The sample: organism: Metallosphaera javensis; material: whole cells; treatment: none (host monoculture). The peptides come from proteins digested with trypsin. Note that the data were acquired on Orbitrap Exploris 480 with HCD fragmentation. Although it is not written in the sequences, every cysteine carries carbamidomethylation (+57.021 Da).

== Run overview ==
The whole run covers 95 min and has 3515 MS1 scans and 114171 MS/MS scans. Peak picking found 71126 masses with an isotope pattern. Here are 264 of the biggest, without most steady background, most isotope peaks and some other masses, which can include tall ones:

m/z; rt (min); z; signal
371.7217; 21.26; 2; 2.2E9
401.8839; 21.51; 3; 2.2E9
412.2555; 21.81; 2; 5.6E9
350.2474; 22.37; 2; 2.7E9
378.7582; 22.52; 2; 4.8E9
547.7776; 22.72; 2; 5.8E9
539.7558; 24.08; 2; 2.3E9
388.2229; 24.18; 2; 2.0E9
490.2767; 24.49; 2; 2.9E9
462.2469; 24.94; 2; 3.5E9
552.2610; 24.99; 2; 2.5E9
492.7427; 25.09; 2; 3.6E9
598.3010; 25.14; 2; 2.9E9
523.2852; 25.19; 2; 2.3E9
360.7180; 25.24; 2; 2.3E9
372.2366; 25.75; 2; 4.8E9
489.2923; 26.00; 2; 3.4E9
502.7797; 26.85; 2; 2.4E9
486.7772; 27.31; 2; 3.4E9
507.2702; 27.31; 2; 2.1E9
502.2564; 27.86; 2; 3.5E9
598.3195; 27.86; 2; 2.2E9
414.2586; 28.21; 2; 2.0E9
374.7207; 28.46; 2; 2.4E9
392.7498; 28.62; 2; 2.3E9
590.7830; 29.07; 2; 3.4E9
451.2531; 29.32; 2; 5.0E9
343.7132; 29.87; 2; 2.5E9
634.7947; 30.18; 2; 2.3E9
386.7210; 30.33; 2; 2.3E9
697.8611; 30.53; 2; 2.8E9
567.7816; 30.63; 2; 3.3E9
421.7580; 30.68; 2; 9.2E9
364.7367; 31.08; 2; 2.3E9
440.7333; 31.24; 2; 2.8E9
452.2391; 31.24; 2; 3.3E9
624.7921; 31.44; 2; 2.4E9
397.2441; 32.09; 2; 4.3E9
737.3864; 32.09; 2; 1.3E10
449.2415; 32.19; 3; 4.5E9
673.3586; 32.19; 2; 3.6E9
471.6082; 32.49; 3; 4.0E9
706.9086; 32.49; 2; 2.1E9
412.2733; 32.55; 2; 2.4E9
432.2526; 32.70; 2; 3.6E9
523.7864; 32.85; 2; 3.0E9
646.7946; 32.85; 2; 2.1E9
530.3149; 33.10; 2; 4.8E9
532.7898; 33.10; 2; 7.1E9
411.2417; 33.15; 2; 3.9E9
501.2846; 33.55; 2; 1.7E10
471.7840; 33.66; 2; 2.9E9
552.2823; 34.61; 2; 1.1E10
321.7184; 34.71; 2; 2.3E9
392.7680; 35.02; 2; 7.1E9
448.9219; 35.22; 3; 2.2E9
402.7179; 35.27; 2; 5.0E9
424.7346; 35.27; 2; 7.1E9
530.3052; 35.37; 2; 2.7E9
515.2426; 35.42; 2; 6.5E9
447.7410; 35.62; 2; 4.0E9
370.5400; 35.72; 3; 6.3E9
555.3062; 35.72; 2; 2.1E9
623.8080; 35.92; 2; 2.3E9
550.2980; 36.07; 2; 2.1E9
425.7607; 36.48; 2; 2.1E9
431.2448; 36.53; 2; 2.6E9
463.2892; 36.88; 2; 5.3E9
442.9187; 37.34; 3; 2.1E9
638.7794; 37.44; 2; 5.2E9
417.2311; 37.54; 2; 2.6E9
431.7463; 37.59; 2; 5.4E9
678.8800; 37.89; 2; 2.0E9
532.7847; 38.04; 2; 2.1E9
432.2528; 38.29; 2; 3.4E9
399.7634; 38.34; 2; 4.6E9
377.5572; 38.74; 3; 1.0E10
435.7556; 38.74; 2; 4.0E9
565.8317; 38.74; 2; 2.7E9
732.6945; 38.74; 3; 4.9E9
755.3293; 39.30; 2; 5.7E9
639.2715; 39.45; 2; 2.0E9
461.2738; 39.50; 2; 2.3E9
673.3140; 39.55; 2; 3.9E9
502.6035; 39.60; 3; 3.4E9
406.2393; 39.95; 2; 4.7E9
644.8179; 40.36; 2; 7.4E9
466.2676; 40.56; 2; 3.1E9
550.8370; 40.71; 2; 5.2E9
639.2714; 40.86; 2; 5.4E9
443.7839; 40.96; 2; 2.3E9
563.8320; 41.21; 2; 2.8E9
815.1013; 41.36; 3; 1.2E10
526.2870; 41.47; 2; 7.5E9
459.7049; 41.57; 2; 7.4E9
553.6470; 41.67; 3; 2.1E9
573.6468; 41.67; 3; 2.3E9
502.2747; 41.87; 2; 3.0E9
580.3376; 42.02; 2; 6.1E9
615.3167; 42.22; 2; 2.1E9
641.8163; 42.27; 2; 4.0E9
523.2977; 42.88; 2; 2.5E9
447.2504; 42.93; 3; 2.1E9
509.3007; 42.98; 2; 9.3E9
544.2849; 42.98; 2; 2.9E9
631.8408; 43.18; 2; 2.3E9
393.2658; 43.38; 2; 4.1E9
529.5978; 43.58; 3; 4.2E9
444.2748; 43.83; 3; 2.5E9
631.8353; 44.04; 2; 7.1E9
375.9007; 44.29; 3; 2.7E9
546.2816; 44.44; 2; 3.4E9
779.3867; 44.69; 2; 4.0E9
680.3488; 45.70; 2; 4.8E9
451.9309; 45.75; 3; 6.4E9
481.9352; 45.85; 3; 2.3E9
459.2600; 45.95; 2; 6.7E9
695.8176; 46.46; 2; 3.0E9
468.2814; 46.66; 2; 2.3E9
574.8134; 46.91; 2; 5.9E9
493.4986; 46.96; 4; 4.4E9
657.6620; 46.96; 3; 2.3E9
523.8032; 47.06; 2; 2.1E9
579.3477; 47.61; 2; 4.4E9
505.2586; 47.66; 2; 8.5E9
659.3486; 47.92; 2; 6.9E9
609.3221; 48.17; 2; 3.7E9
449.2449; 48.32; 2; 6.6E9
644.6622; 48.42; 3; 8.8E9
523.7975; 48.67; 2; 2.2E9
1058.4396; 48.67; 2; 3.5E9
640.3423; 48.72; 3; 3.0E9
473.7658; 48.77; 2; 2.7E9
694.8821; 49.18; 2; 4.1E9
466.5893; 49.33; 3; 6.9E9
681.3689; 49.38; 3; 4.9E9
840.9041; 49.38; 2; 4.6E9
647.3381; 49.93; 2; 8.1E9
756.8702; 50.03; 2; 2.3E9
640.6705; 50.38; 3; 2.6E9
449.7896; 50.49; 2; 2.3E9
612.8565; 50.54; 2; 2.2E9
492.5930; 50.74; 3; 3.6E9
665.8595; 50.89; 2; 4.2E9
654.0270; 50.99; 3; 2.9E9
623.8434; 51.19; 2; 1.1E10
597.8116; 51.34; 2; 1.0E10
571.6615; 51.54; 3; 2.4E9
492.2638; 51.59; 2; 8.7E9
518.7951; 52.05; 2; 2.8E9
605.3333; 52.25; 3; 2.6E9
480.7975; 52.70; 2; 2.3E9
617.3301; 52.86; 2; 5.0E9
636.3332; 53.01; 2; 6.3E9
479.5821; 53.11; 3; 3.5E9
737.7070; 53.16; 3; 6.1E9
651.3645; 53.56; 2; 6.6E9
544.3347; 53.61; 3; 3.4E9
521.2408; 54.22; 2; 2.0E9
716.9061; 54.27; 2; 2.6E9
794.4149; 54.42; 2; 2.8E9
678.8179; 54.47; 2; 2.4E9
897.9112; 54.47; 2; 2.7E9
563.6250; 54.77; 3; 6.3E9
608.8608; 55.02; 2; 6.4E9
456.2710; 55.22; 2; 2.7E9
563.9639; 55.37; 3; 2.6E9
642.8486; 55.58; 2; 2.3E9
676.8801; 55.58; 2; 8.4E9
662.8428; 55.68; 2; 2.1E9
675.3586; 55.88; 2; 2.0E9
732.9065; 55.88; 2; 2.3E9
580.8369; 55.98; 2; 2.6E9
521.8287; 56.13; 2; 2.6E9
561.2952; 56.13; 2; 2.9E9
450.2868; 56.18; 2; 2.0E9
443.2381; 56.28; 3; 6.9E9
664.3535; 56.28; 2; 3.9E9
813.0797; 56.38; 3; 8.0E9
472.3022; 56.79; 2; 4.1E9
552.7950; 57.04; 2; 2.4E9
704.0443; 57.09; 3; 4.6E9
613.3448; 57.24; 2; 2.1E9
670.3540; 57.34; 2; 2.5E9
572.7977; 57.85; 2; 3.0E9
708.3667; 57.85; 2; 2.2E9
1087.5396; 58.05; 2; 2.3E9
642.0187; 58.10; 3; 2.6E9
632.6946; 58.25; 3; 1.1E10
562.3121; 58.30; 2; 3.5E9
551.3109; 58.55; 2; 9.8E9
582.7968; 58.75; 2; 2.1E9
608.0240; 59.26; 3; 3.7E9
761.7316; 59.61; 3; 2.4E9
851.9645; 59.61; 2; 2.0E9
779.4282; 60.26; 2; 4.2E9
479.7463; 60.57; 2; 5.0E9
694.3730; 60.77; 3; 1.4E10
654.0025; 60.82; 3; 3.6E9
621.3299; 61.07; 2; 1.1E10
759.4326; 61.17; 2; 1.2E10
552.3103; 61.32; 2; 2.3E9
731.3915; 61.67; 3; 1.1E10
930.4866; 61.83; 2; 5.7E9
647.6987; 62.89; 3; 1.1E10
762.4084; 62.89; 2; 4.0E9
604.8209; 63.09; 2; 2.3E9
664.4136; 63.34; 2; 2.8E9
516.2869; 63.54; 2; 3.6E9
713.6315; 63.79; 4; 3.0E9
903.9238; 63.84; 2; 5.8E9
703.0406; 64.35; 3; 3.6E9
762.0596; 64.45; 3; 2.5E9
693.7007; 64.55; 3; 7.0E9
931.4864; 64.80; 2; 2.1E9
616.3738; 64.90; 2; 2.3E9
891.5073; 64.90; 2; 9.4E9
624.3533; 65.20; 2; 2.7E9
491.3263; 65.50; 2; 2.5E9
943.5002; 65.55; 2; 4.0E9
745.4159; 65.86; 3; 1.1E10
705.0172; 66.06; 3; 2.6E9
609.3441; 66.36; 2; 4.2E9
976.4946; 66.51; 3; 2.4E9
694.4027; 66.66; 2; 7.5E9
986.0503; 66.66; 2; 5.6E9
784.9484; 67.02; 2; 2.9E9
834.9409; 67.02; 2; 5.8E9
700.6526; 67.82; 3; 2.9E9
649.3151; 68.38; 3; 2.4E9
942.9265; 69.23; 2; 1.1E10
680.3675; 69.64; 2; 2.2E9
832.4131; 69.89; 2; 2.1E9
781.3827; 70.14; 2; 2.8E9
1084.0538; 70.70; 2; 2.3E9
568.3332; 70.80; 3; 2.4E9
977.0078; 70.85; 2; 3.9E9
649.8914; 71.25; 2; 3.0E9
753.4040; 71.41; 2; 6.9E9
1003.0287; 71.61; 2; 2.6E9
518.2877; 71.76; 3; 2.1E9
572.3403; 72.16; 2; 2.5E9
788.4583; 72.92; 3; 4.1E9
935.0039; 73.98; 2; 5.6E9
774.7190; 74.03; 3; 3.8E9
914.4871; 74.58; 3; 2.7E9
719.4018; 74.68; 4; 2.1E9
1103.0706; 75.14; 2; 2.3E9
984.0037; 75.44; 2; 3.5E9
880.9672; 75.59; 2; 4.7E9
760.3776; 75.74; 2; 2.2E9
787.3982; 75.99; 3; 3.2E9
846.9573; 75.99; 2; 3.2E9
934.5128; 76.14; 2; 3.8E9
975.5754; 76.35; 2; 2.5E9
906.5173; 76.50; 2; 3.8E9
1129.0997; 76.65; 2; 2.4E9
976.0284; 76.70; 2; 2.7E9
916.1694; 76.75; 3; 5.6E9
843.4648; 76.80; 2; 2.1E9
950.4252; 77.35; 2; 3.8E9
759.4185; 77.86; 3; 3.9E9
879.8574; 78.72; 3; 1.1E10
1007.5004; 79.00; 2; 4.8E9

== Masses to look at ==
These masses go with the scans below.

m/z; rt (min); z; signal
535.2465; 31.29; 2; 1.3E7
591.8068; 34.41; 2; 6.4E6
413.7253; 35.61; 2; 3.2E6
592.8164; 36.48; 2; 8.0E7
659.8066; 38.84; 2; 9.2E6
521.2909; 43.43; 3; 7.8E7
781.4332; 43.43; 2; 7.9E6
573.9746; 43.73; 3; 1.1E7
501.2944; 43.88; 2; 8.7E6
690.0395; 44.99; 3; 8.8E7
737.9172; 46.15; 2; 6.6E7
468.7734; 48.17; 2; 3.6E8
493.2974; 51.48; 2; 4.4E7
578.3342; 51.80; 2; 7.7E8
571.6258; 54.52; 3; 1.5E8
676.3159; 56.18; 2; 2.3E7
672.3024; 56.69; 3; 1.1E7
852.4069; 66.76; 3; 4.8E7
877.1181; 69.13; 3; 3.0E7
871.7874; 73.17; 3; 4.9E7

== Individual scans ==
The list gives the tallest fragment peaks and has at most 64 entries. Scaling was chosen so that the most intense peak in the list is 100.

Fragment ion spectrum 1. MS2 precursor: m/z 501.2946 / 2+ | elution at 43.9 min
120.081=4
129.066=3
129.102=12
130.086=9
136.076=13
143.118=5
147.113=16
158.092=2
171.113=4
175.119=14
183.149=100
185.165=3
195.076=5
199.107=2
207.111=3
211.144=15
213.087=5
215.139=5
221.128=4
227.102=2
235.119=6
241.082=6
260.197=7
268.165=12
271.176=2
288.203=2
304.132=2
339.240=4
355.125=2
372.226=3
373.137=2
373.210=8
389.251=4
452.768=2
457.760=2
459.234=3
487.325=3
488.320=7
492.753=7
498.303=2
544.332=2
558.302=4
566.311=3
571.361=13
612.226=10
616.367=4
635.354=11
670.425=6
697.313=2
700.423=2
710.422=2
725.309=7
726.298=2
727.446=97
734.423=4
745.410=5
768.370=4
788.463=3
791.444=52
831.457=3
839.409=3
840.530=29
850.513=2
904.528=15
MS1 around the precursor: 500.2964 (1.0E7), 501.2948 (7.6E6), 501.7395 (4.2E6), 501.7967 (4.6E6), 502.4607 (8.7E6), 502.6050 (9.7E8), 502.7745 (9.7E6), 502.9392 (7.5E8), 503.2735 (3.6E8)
Best match: PIGVM[+15.9949]VTLR
Match probability: 99%
Peak annotations: 183.15 (a2); 727.45 (y7-CH4SO); 791.44 (y7); 840.53 (y8-CH4SO); 211.14 (b2); 904.53 (y8); 175.12 (y1); 571.36 (y5-CH4SO); 268.17 (b3); 635.35 (y5); 488.32 (y4); 670.43 (y6-CH4SO); 143.12 (int IG-CO); 215.14 (int TL); 389.25 (y3); 734.42 (y6); 171.11 (int IG); 372.23 (y3-NH3); 304.13 (int GVM[+15.9949]); 288.20 (y2); 158.09 (y1-NH3); 452.77 (y8^2); 271.18 (y2-NH3)

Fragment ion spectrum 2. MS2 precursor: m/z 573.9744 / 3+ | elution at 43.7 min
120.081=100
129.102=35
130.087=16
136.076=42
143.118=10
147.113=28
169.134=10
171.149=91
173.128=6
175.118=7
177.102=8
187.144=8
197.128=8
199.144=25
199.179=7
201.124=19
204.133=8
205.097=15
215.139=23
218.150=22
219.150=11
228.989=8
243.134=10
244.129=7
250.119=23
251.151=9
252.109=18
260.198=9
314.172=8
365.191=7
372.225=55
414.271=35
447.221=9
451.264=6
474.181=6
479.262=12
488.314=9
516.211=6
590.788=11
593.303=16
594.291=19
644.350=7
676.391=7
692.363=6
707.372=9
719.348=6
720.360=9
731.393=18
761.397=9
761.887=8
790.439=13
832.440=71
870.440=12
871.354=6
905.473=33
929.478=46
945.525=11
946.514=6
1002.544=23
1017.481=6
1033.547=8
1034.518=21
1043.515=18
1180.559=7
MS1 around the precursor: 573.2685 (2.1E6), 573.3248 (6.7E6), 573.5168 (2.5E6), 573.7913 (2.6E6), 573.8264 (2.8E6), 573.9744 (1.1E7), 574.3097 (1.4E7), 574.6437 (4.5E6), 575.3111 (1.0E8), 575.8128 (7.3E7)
Best match: VVDILHNPGMTEPVAK
Match probability: 99%
Peak annotations: 171.15 (a2); 929.48 (y9); 129.10 (y1-H2O); 414.27 (y4); 147.11 (y1); 199.14 (b2); 218.15 (y2); 201.12 (y2-NH3); 1043.52 (y10); 130.09 (y1-NH3); 479.26 (int DILH); 945.53 (b9); 590.79 (y11^2); 761.40 (y14^2); 314.17 (b3); 1180.56 (y11); 644.35 (y6); 365.19 (int LHN); 516.21 (int PGMTE)
Probably co-isolated: NYYIFGQDK, charge 2, m/z 574.27; its peaks: 447.22 (y4); 594.29 (y5); 707.37 (y6); 870.44 (y7)

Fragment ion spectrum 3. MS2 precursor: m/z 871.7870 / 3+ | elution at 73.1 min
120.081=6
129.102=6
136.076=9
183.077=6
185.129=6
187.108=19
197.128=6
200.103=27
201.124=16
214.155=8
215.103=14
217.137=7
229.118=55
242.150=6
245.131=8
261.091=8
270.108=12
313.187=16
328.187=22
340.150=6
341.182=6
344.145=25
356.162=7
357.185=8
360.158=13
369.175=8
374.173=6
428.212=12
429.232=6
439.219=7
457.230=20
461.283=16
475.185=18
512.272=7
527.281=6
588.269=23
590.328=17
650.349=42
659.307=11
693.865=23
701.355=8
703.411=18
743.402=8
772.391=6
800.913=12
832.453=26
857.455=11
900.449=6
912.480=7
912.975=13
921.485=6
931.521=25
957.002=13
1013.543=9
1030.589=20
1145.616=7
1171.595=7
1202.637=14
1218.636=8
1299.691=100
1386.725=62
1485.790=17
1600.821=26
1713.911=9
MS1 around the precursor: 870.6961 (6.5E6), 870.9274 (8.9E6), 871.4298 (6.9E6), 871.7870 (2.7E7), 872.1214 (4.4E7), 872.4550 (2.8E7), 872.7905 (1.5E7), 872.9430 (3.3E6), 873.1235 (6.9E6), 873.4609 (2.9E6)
Best match: IDVEMLAQIDVSPGDVVEIEGTRK
Match probability: 99%
Peak annotations: 1299.69 (y12); 1386.73 (y13); 229.12 (b2); 650.35 (y12^2); 200.10 (int AQ); 832.45 (y7); 1600.82 (y15); 931.52 (y8); 344.15 (int DVE); 588.27 (b5); 693.87 (y13^2); 328.19 (b3); 1030.59 (y9); 457.23 (b4); 187.11 (int VS); 475.19 (int DVEM); 703.41 (y6); 1485.79 (y14); 590.33 (y5); 461.28 (y4); 201.12 (a2); 313.19 (int LAQ); 215.10 (int DV); 1202.64 (y11); 957.00 (y18^2); 360.16 (int VEM); 912.98 (y17-NH3^2); 428.21 (int AQID); 800.91 (y15^2); 270.11 (int PGD); 857.46 (y16^2); 1713.91 (y16); 1013.54 (b9); 261.09 (int EM); 743.40 (y14^2); 369.18 (int PGDV); 245.13 (int ML); 701.36 (b6); 214.16 (int QI-CO); 912.48 (y17-H2O^2); 217.14 (int ML-CO); 356.16 (int EML-H2O); 439.22 (b4-H2O); 1145.62 (y10); 429.23 (a4); 374.17 (int EML); 921.49 (y17^2); 900.45 (b8); 772.39 (b7); 129.10 (y1-H2O); 341.18 (int VSPG); 242.15 (int QI); 185.13 (int LA)

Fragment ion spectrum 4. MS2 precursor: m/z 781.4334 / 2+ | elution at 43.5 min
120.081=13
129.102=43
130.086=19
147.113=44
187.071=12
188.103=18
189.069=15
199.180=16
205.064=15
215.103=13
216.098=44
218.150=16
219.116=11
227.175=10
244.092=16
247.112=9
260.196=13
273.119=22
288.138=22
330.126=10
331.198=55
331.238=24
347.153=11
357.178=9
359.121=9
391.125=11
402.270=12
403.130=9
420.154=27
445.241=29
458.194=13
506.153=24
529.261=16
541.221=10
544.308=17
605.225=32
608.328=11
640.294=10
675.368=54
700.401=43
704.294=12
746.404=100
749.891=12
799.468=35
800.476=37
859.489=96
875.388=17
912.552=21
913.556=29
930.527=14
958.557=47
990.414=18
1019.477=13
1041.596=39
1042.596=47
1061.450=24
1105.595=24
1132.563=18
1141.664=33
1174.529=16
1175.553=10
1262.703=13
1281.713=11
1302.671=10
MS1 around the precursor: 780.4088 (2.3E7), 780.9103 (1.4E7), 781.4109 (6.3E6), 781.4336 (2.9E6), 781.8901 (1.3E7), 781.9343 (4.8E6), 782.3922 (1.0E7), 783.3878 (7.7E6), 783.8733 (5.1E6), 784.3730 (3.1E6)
Best match: GEIGFKNDGTLVAIK
Match probability: 99%
Peak annotations: 1042.60 (y10-NH3 isotope); 147.11 (y1); 129.10 (y1-H2O); 1041.60 (y10-NH3); 799.47 (y8-NH3); 331.24 (y3); 130.09 (y1-NH3); 1132.56 (b11); 930.53 (y9); 1262.70 (y12); 260.20 (y2); 1019.48 (b10); 120.08 (F immonium); 187.07 (b2); 1302.67 (b13); 357.18 (b4)

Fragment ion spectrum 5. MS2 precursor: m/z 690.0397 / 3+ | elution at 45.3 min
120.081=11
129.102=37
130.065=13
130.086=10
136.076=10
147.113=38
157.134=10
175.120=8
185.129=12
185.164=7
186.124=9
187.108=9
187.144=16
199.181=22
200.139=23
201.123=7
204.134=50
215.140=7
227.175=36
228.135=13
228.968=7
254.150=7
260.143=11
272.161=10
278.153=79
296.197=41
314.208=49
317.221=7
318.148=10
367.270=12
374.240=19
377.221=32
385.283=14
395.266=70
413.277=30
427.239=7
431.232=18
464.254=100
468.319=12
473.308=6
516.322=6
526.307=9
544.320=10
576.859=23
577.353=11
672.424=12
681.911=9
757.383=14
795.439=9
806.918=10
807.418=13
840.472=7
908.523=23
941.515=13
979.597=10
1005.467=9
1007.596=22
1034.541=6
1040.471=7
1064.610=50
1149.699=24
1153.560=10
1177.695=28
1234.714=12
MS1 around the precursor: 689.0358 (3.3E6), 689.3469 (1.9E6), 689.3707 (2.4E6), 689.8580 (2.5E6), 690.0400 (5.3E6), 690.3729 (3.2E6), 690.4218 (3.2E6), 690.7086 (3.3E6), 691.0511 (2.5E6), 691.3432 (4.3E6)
Best match: IASAIVTDEGGITSHAAIVSR
Match probability: 90%
Peak annotations: 377.22 (y7^2); 757.38 (y15^2); 941.52 (y9); 807.42 (y16^2 isotope); 185.13 (b2); 272.16 (b3); 157.13 (a2); 806.92 (y16^2); 175.12 (y1); 254.15 (b3-H2O); 840.47 (y8)

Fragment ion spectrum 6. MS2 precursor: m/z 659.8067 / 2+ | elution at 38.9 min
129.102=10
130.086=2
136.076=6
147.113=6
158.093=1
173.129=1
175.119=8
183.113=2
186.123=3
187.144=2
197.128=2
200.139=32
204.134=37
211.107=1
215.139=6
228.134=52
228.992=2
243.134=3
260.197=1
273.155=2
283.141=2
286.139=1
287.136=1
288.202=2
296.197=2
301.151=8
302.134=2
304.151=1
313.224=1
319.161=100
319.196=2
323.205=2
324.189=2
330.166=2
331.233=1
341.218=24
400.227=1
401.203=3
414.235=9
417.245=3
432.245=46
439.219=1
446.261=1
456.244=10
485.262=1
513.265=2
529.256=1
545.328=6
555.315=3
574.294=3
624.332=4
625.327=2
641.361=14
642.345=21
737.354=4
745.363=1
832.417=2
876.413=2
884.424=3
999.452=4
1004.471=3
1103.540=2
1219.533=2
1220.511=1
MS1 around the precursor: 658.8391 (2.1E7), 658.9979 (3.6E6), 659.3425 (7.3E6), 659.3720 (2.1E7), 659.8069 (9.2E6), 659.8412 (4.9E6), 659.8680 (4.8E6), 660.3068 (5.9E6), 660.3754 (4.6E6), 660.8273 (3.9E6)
Best match: VGYDFYSSPQR
Match probability: 90%
Peak annotations: 129.10 (a2); 175.12 (y1); 136.08 (Y immonium); 737.35 (y6); 999.45 (y8); 574.29 (y5); 884.42 (y7); 1219.53 (y10); 400.23 (y3); 158.09 (y1-NH3)

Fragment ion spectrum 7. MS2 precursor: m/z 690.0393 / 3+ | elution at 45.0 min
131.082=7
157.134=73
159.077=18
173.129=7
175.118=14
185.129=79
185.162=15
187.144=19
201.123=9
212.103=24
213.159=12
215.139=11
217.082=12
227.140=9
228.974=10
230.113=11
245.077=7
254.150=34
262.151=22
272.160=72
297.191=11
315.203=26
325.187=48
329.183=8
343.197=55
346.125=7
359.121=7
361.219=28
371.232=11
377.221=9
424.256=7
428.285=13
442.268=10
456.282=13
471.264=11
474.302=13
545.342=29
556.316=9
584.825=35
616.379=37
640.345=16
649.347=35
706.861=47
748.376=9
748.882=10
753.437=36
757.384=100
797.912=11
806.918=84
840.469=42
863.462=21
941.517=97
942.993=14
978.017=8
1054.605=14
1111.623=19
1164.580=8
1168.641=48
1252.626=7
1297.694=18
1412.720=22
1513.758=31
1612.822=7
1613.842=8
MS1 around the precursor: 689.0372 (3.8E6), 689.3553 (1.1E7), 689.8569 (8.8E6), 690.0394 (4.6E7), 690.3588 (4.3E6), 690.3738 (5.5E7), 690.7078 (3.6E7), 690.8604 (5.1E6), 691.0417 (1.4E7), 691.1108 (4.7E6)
The same precursor as scan 5 and at about the same time. Recurring here: scan 5's b2, b3, y1, y7^2, y8, y9, y15^2 and y16^2.
Best match: IASAIVTDEGGITSHAAIVSR
Match probability: 99%
Peak annotations: 757.38 (y15^2); 941.52 (y9); 806.92 (y16^2); 185.13 (b2); 157.13 (a2); 272.16 (b3); 343.20 (b4); 325.19 (b4-H2O); 1168.64 (y12); 706.86 (y14^2); 840.47 (y8); 616.38 (y6); 753.44 (y7); 649.35 (y13^2); 584.83 (y12^2); 254.15 (b3-H2O); 1513.76 (y15); 545.34 (y5); 361.22 (y3); 315.20 (a4); 212.10 (int ASA-H2O); 262.15 (y2); 1412.72 (y14); 863.46 (y17^2); 187.14 (int IT-CO); 1111.62 (y11); 159.08 (int AS); 1297.69 (y13); 640.35 (y13-H2O^2); 1054.61 (y10); 175.12 (y1); 456.28 (b5); 474.30 (y4); 428.29 (a5); 213.16 (int IV); 217.08 (int TD); 797.91 (b17^2); 230.11 (int ASA); 371.23 (int SAIV); 215.14 (int IT); 471.26 (y9^2); 748.88 (y15-H2O^2 isotope); 201.12 (int VT); 748.38 (y15-H2O^2); 377.22 (y7^2); 556.32 (y11^2); 978.02 (y20^2); 329.18 (int GGIT); 245.08 (int DE); 346.13 (int TDE); 359.12 (int DEGG); 131.08 (int AS-CO); 1612.82 (y16); 173.13 (int VT-CO)

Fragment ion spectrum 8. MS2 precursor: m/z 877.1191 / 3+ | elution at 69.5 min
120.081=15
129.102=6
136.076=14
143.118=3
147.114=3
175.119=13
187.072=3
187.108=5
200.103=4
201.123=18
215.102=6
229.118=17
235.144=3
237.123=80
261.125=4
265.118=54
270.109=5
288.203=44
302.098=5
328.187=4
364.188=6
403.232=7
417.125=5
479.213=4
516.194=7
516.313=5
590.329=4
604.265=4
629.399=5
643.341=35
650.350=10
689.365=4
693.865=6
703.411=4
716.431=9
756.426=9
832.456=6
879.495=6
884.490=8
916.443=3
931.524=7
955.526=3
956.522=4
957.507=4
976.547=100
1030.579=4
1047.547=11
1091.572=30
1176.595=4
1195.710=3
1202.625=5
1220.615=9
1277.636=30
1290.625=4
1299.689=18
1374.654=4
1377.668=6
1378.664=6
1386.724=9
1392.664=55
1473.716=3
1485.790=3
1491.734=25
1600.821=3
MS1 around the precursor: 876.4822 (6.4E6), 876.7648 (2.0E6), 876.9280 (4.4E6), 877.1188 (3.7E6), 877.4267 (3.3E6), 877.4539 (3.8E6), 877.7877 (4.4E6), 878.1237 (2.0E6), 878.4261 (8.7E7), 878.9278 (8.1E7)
Against scan 3, the neutral mass is about 16.00 Da heavier. Recurring here: that scan's y7, y8, y12, y12^2, y13, y13^2, y14 and y15. Moved by the same mass: that scan's b5 to 604.27, b8 to 916.44.
Best match: IDVEM[+15.9949]LAQIDVSPGDVVEIEGTRK
Match probability: 99%
Peak annotations: 1299.69 (y12); 201.12 (a2); 229.12 (b2); 650.35 (y12^2); 1386.72 (y13); 931.52 (y8); 129.10 (y1-H2O); 832.46 (y7); 693.87 (y13^2); 590.33 (y5); 703.41 (y6); 604.27 (b5); 328.19 (b3); 147.11 (y1); 916.44 (b8); 1485.79 (y14); 1600.82 (y15)
Probably co-isolated: DIFSNEYQIPEELR, charge 2, m/z 876.92; its peaks: 175.12 (y1); 288.20 (y2); 643.34 (y5); 756.43 (y6); 884.49 (y7); 1047.55 (y8); 1176.60 (y9); 1290.63 (y10); 1377.67 (y11)

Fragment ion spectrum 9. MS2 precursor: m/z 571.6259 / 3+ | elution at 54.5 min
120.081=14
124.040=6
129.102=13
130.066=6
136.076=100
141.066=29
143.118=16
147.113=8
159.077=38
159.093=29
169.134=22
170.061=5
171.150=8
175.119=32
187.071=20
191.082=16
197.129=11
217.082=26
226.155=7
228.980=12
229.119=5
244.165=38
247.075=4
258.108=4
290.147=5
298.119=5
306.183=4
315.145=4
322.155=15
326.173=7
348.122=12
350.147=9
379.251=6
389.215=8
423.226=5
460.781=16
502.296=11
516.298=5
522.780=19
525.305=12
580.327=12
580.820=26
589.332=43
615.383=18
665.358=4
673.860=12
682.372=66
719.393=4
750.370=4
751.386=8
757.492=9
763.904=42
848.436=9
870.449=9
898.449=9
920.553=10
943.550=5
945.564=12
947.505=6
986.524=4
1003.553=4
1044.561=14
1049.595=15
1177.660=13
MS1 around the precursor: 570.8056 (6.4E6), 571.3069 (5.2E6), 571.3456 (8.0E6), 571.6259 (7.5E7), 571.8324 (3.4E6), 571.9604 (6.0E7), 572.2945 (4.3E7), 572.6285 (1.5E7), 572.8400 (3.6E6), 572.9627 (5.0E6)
Best match: no confident match

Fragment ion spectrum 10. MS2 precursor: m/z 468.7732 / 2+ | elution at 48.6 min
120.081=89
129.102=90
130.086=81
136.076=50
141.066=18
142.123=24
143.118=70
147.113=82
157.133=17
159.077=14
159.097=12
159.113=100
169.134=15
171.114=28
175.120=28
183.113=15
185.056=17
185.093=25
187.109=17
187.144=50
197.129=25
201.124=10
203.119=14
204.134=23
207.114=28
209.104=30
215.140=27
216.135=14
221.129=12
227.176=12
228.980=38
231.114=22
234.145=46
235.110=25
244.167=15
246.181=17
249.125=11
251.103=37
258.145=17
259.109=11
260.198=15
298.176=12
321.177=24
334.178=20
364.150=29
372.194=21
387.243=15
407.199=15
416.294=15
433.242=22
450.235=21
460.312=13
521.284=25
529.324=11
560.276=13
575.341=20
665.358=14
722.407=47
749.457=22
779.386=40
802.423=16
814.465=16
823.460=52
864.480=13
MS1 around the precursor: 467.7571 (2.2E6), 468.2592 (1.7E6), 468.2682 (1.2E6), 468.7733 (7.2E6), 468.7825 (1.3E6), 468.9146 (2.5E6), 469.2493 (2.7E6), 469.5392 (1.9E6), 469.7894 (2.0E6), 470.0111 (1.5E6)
Best match: ITFDTLVK
Match probability: 99%
Peak annotations: 129.10 (y1-H2O); 120.08 (F immonium); 147.11 (y1); 130.09 (y1-NH3); 823.46 (y7); 187.14 (a2); 722.41 (y6); 364.15 (int TFD); 215.14 (b2); 197.13 (b2-H2O); 575.34 (y5); 246.18 (y2); 460.31 (y4); 560.28 (b5-H2O)

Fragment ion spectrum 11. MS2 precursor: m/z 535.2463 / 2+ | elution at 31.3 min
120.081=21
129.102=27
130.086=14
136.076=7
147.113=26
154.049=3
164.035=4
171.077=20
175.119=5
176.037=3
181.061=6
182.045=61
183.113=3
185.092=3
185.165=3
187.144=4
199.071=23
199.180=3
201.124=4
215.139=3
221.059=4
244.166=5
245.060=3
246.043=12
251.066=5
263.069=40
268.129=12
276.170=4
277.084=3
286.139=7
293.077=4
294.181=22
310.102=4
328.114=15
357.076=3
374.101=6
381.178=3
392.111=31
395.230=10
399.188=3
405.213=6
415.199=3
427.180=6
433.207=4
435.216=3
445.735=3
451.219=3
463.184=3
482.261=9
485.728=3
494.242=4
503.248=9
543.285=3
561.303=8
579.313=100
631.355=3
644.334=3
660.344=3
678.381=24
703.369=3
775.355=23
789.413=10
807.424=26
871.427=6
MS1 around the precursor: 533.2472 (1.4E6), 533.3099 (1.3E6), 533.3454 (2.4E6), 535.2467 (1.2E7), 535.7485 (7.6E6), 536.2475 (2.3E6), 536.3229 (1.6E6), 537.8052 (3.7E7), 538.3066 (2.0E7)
Best match: unidentified

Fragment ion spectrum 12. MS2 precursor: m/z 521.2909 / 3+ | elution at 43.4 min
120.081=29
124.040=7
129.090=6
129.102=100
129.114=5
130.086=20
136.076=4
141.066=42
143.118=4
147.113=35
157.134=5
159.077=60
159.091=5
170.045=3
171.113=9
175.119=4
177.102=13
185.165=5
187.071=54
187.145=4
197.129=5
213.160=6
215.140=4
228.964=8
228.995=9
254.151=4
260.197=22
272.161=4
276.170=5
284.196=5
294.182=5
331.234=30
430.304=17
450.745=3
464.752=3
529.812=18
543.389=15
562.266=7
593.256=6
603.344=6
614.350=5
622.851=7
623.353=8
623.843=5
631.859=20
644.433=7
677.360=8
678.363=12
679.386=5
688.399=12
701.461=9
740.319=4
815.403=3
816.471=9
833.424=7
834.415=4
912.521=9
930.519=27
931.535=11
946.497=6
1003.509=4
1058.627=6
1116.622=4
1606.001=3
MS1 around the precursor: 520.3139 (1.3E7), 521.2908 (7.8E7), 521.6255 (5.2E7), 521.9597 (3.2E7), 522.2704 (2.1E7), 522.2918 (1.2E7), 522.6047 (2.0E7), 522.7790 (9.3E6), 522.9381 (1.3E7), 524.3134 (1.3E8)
The same neutral mass as scan 4, at another charge and at about the same time. The peaks in common include that scan's b2, y1, y2, y3 and y9.
Best match: GEIGFKNDGTLVAIK
Match probability: 99%
Peak annotations: 129.10 (y1-H2O); 159.08 (a2); 187.07 (b2); 147.11 (y1); 331.23 (y3); 120.08 (F immonium); 930.52 (y9); 260.20 (y2); 130.09 (y1-NH3); 631.86 (y12^2); 529.81 (y10^2); 430.30 (y4); 543.39 (y5); 688.40 (y13^2); 816.47 (y8); 171.11 (int IG); 912.52 (y9-H2O); 701.46 (y7); 623.35 (y12-NH3^2); 644.43 (y6); 622.85 (y12-H2O^2); 1058.63 (y10); 603.34 (y11^2); 213.16 (int LV); 197.13 (int TL-H2O); 679.39 (y13-H2O^2); 284.20 (int LVA); 185.17 (int LV-CO); 276.17 (int FK); 187.15 (int TL-CO); 215.14 (int TL); 143.12 (int IG-CO); 272.16 (a3)

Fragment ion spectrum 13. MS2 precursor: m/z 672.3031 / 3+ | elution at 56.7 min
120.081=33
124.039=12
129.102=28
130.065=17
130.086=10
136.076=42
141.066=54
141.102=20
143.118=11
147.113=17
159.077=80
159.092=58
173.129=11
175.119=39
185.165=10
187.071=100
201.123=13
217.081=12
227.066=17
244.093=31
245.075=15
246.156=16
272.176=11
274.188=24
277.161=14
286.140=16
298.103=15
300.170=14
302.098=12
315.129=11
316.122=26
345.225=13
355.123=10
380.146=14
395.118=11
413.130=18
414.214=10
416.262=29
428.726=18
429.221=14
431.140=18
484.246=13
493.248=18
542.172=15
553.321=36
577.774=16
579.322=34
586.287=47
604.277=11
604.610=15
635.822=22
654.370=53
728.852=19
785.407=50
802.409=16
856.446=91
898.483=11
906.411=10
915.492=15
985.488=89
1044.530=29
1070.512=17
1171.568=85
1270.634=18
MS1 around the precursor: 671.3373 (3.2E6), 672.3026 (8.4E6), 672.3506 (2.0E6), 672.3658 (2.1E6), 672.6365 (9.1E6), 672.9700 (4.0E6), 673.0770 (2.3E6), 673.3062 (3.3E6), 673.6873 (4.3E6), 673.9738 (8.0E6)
Best match: GEQDEGEVWEAMTHAVAR
Match probability: 99%
Peak annotations: 187.07 (b2); 856.45 (y8); 985.49 (y9); 1171.57 (y10); 159.08 (a2); 159.09 (W immonium); 654.37 (y6); 785.41 (y7); 586.29 (y10^2); 175.12 (y1); 553.32 (y5); 244.09 (int QD); 416.26 (y4); 635.82 (y11^2); 728.85 (y13^2); 431.14 (int DEGE); 493.25 (y9^2); 428.73 (y8^2); 413.13 (b4-NH3); 1270.63 (y11); 227.07 (int DE-H2O); 286.14 (int GEV); 577.77 (y10-NH3^2); 246.16 (y2); 245.08 (int DE); 298.10 (b3-NH3); 542.17 (b5-NH3); 277.16 (y5^2); 484.25 (y9-H2O^2); 345.23 (y3); 217.08 (int DE-CO); 302.10 (int DEG); 315.13 (b3); 906.41 (y16-NH3^2)

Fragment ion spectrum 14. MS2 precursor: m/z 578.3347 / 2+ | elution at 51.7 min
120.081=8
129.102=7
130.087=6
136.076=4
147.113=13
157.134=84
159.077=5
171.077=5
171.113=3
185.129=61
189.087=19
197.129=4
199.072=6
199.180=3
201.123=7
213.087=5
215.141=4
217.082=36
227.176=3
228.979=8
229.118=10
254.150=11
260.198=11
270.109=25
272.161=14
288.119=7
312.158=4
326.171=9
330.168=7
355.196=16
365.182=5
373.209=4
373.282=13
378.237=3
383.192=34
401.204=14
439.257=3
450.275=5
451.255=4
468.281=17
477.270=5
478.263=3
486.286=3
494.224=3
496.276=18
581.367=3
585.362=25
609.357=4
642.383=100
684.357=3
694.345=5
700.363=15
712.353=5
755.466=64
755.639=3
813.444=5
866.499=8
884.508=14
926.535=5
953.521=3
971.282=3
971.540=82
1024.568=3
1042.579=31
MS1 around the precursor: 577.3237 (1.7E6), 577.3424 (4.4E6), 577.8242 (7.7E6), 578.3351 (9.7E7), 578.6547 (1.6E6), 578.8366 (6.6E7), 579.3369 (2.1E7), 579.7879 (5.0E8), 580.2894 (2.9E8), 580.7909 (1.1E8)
Best match: LASEIGPDLLK
Match probability: 99%
Peak annotations: 642.38 (y6); 157.13 (a2); 971.54 (y9); 755.47 (y7); 185.13 (b2); 217.08 (int SE); 383.19 (b4-H2O); 1042.58 (y10); 585.36 (y5); 270.11 (int GPD); 189.09 (int SE-CO); 496.28 (b5-H2O); 884.51 (y8); 272.16 (b3); 401.20 (b4); 373.28 (y3); 147.11 (y1); 254.15 (b3-H2O); 260.20 (y2); 229.12 (int DL); 326.17 (int PDL); 866.50 (y8-H2O); 129.10 (y1-H2O); 201.12 (int DL-CO); 288.12 (int ASE); 330.17 (int SEI); 130.09 (y1-NH3); 199.07 (int SE-H2O); 213.09 (int PD); 159.08 (int AS); 477.27 (y9-H2O^2); 373.21 (a4); 312.16 (int SEI-H2O); 439.26 (int PDLL); 1024.57 (y10-H2O); 378.24 (y7^2); 227.18 (int LL); 171.11 (int IG); 199.18 (int LL-CO)

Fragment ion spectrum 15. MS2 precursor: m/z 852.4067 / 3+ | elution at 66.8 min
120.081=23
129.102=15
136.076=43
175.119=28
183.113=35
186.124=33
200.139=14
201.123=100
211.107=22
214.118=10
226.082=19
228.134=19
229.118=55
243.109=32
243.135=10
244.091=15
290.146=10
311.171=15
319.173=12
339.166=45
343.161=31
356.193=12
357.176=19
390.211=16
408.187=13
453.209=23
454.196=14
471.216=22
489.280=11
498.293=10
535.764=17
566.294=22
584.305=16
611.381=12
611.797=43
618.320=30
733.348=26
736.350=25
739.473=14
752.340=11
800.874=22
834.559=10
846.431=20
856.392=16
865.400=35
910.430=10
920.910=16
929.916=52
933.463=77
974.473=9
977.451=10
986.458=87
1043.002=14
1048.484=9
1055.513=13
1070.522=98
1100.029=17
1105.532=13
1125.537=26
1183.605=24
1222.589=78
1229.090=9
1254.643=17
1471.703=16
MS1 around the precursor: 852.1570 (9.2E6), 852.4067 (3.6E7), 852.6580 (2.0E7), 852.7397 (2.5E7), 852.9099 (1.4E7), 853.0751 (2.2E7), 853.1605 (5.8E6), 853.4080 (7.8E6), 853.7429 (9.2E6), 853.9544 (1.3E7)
Best match: EVQNILEEEGCAIHSIDEVAS[+27.9949]GK
Match probability: 85%
Peak annotations: 201.12 (a2); 1070.52 (y10); 986.46 (y18^2); 933.46 (y9); 229.12 (b2); 929.92 (y17^2); 339.17 (b3-H2O); 865.40 (y16^2); 186.12 (y2-H2O); 243.11 (int QN); 618.32 (y6); 733.35 (y7); 736.35 (y14^2); 1183.61 (y11); 453.21 (b4-H2O); 471.22 (b4); 211.11 (b2-H2O); 800.87 (y15^2); 566.29 (b5-H2O); 846.43 (y8); 357.18 (b3); 228.13 (int VQ); 535.76 (y10^2); 1254.64 (y12); 1100.03 (y20^2); 1471.70 (y14); 584.31 (b5); 920.91 (y17-H2O^2); 856.39 (y16-H2O^2); 129.10 (y1-H2O); 454.20 (b4-NH3); 200.14 (int VQ-CO); 1043.00 (y19^2); 356.19 (int QNI); 489.28 (y5); 243.14 (int LE); 977.45 (y18-H2O^2)

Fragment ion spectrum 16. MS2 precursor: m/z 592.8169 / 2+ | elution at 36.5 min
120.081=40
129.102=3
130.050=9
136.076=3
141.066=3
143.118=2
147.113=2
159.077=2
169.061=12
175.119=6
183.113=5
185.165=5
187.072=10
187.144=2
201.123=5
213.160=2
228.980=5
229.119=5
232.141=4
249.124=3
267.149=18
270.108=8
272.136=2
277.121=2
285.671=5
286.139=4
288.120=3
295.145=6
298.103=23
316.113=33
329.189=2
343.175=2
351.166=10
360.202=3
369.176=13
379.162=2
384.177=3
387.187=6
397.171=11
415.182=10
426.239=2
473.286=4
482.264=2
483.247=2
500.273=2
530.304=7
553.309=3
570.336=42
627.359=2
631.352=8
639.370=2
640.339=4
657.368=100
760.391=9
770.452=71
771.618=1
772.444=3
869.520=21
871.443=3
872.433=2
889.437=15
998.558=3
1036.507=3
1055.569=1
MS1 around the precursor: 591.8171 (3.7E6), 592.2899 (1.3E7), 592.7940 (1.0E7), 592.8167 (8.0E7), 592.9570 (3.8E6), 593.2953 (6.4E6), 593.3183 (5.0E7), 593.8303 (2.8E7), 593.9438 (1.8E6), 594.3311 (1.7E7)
Best match: EGEVLSPLQGR
Match probability: 99%
Peak annotations: 657.37 (y6); 770.45 (y7); 570.34 (y5); 316.11 (b3); 298.10 (b3-H2O); 869.52 (y8); 169.06 (b2-H2O); 397.17 (b4-H2O); 187.07 (b2); 415.18 (b4); 387.19 (a4); 175.12 (y1); 229.12 (int EV); 201.12 (int LS); 185.17 (int VL-CO); 183.11 (int LS-H2O); 285.67 (y5^2); 232.14 (y2); 286.14 (int GEV); 640.34 (y6-NH3); 473.29 (y4); 288.12 (a3); 998.56 (y9); 553.31 (y5-NH3); 360.20 (y3); 213.16 (int VL); 159.08 (a2); 329.19 (y6^2); 343.18 (y3-NH3)
Probably co-isolated: FFEETGAINR, charge 2, m/z 592.29; its peaks: 295.15 (b2); 530.30 (y5); 631.35 (y6); 760.39 (y7); 889.44 (y8); 1036.51 (y9)

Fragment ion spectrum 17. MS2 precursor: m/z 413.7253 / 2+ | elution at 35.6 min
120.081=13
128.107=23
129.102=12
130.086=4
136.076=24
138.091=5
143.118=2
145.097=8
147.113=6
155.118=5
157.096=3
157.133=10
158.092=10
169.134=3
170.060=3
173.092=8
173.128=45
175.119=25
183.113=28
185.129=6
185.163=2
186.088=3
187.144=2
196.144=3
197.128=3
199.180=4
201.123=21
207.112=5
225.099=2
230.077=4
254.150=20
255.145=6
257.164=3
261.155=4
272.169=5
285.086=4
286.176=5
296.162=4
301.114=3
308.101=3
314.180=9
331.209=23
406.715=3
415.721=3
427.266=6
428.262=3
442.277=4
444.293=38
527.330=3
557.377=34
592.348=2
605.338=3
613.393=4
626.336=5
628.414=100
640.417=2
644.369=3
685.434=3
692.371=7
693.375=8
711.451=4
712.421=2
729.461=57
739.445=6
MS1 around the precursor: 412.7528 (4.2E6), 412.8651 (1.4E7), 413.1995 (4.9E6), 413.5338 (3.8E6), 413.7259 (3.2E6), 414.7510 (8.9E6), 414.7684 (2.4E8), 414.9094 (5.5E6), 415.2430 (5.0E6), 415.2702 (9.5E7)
Best match: YAFAIGGK
Match probability: 25%
Peak annotations: 136.08 (Y immonium); 120.08 (F immonium); 129.10 (y1-H2O); 147.11 (y1); 207.11 (a2); 130.09 (y1-NH3); 261.16 (y3); 592.35 (y6)

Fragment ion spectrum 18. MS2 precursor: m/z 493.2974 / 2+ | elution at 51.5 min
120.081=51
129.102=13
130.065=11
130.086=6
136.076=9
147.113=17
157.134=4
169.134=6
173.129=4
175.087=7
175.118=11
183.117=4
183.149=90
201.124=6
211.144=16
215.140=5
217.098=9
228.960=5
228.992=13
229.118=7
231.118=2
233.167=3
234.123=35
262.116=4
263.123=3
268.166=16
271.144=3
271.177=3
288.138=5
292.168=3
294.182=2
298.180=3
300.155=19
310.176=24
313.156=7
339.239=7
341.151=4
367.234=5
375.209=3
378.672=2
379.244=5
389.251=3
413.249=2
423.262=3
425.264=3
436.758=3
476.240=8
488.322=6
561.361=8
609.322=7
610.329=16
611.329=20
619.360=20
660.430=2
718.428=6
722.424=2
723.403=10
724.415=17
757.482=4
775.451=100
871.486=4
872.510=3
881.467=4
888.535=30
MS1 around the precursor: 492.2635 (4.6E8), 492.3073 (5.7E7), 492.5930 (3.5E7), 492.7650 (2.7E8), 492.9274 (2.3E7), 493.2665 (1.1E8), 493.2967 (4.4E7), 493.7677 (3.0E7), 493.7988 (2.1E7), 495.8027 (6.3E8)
Relative to scan 1, this peptide measures about 15.99 Da lighter. Shared peaks include that scan's b2, b3, y1, y3 and y4. Shifted by that mass: that scan's y5 to 619.36, y6 to 718.43, y7 to 775.45, y8 to 888.54.
Best match: PIGVMVTLR
Match probability: 99%
Peak annotations: 775.45 (y7); 183.15 (a2); 888.54 (y8); 619.36 (y5); 211.14 (b2); 268.17 (b3); 175.12 (y1); 339.24 (a4); 201.12 (int VT); 488.32 (y4); 718.43 (y6); 288.14 (int GVM); 367.23 (b4); 215.14 (int TL); 173.13 (int VT-CO); 271.18 (y2-NH3); 389.25 (y3); 231.12 (int VM)

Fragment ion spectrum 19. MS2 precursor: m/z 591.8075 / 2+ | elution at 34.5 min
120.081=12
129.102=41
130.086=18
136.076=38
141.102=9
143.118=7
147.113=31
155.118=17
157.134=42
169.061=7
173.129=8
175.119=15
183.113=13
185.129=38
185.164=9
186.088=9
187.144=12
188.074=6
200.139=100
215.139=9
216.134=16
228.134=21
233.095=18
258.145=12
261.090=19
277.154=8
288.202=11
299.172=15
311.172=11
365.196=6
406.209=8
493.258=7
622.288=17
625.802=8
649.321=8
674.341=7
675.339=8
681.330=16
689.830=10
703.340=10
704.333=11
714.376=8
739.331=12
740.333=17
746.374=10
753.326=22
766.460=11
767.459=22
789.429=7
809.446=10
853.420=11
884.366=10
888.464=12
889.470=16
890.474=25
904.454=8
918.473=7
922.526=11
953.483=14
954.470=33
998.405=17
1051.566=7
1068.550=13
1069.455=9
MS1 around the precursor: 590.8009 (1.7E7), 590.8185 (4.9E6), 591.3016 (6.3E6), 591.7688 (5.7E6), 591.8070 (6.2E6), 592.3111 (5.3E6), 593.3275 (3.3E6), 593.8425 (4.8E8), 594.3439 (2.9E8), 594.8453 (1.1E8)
Best match: MELKEYLEK
Match probability: 99%
Peak annotations: 129.10 (y1-H2O); 136.08 (Y immonium); 147.11 (y1); 261.09 (b2); 130.09 (y1-NH3); 233.10 (a2); 258.15 (y2-H2O); 922.53 (y7); 809.45 (y6); 1051.57 (y8)

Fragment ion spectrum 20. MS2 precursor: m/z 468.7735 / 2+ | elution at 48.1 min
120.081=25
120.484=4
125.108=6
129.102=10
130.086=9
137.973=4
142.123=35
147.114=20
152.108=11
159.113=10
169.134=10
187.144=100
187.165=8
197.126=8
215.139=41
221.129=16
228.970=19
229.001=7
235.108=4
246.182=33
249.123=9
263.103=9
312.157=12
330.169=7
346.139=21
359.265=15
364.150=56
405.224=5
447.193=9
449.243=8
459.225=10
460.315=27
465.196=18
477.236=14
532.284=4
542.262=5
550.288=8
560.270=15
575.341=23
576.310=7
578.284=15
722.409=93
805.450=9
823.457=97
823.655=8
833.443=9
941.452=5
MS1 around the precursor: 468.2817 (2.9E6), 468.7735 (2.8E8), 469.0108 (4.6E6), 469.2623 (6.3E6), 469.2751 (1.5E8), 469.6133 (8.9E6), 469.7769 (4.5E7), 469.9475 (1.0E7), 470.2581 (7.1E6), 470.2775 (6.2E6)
The same precursor as scan 10 and at about the same time. Shared peaks include scan 10's b2, y1, y2, y4, y5, y6 and y7.
Best match: ITFDTLVK
Match probability: 99%
Peak annotations: 187.14 (a2); 823.46 (y7); 722.41 (y6); 364.15 (int TFD); 215.14 (b2); 246.18 (y2); 460.32 (y4); 120.08 (F immonium); 575.34 (y5); 346.14 (int TFD-H2O); 147.11 (y1); 465.20 (int TFDT); 221.13 (int TF-CO); 359.27 (y3); 560.27 (b5-H2O); 578.28 (b5); 477.24 (b4); 312.16 (int DTL-H2O); 459.23 (b4-H2O); 129.10 (y1-H2O); 130.09 (y1-NH3); 249.12 (int TF); 263.10 (int FD); 805.45 (y7-H2O); 449.24 (a4); 197.13 (b2-H2O); 550.29 (a5); 330.17 (int DTL); 235.11 (int FD-CO)

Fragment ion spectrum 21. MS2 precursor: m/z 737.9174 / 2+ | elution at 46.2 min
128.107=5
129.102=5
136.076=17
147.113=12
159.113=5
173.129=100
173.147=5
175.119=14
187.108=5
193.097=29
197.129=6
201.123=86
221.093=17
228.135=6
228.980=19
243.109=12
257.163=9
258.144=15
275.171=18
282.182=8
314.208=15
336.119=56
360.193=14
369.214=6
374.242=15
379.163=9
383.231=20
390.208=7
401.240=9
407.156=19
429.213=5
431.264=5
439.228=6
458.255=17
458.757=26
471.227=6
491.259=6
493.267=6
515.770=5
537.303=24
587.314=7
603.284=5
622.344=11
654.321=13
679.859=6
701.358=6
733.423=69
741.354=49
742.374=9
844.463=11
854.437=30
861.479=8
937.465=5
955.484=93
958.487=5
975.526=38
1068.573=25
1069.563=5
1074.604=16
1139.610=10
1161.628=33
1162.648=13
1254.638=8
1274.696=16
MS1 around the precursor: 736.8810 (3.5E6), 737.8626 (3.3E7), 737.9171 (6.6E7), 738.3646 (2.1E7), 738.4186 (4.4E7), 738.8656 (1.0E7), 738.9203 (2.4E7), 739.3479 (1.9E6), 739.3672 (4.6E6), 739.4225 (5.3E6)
Best match: SILSVNQPVYVQK
Match probability: 99%
Peak annotations: 173.13 (a2); 201.12 (b2); 733.42 (y6); 975.53 (y8); 1161.63 (y10); 537.30 (y4); 383.23 (b4-H2O); 275.17 (y2); 136.08 (Y immonium); 1074.60 (y9); 374.24 (y3); 314.21 (b3); 258.14 (y2-NH3); 360.19 (int PVY); 147.11 (y1); 243.11 (int NQ); 844.46 (y7-NH3); 257.16 (y2-H2O); 401.24 (b4); 861.48 (y7); 197.13 (int PV); 439.23 (int VNQP); 228.14 (int VQ); 429.21 (int SVNQ); 129.10 (y1-H2O); 159.11 (int SV-CO); 187.11 (int SV)

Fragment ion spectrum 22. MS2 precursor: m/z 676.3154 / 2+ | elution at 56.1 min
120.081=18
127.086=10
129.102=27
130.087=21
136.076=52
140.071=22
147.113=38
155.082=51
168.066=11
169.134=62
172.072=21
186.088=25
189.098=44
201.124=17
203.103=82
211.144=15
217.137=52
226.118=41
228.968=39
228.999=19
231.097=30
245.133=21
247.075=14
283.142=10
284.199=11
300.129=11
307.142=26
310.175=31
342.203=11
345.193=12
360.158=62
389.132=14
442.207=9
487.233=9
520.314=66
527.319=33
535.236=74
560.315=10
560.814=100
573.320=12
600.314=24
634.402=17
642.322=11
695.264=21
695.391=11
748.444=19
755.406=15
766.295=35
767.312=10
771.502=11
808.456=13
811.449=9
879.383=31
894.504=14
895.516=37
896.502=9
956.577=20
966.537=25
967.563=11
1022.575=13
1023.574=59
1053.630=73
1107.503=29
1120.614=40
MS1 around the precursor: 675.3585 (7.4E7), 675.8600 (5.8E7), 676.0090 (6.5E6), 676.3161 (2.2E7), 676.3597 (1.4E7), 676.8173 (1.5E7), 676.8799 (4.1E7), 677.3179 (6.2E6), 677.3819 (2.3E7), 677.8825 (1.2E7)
Best match: LMDILACPMCK
Match probability: 50%
Other candidates: LMDLLACPMCK, probability 50%
I/L variants: identical fragment masses.
Peak annotations (top candidate): 535.24 (y4); 360.16 (b3); 217.14 (a2); 147.11 (y1); 766.30 (y6); 879.38 (y7); 1107.50 (y9); 129.10 (y1-H2O); 307.14 (y2); 245.13 (b2); 695.26 (y5); 130.09 (y1-NH3); 389.13 (int CPM); 342.20 (int DIL)
Probably co-isolated: GGGQPGGALADLIVK, charge 2, m/z 676.88; its peaks: 172.07 (b3); 300.13 (b4); 956.58 (y10); 1053.63 (y11)

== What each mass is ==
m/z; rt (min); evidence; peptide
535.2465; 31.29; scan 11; unknown
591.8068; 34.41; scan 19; MELKEYLEK
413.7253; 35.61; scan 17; YAFAIGGK (only a guess)
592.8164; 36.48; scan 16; EGEVLSPLQGR
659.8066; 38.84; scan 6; VGYDFYSSPQR
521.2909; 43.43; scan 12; GEIGFKNDGTLVAIK
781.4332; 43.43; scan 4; GEIGFKNDGTLVAIK
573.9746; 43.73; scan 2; VVDILHNPGMTEPVAK
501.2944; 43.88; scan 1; PIGVM[+15.9949]VTLR
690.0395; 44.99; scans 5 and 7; IASAIVTDEGGITSHAAIVSR
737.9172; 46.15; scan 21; SILSVNQPVYVQK
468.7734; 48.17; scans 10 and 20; ITFDTLVK
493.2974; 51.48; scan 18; PIGVMVTLR
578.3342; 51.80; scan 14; LASEIGPDLLK
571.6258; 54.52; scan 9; unknown
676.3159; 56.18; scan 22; LMDILACPMCK (I or L uncertain)
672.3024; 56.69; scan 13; GEQDEGEVWEAMTHAVAR
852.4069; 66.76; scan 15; EVQNILEEEGCAIHSIDEVAS[+27.9949]GK
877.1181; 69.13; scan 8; IDVEM[+15.9949]LAQIDVSPGDVVEIEGTRK
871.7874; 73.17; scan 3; IDVEMLAQIDVSPGDVVEIEGTRK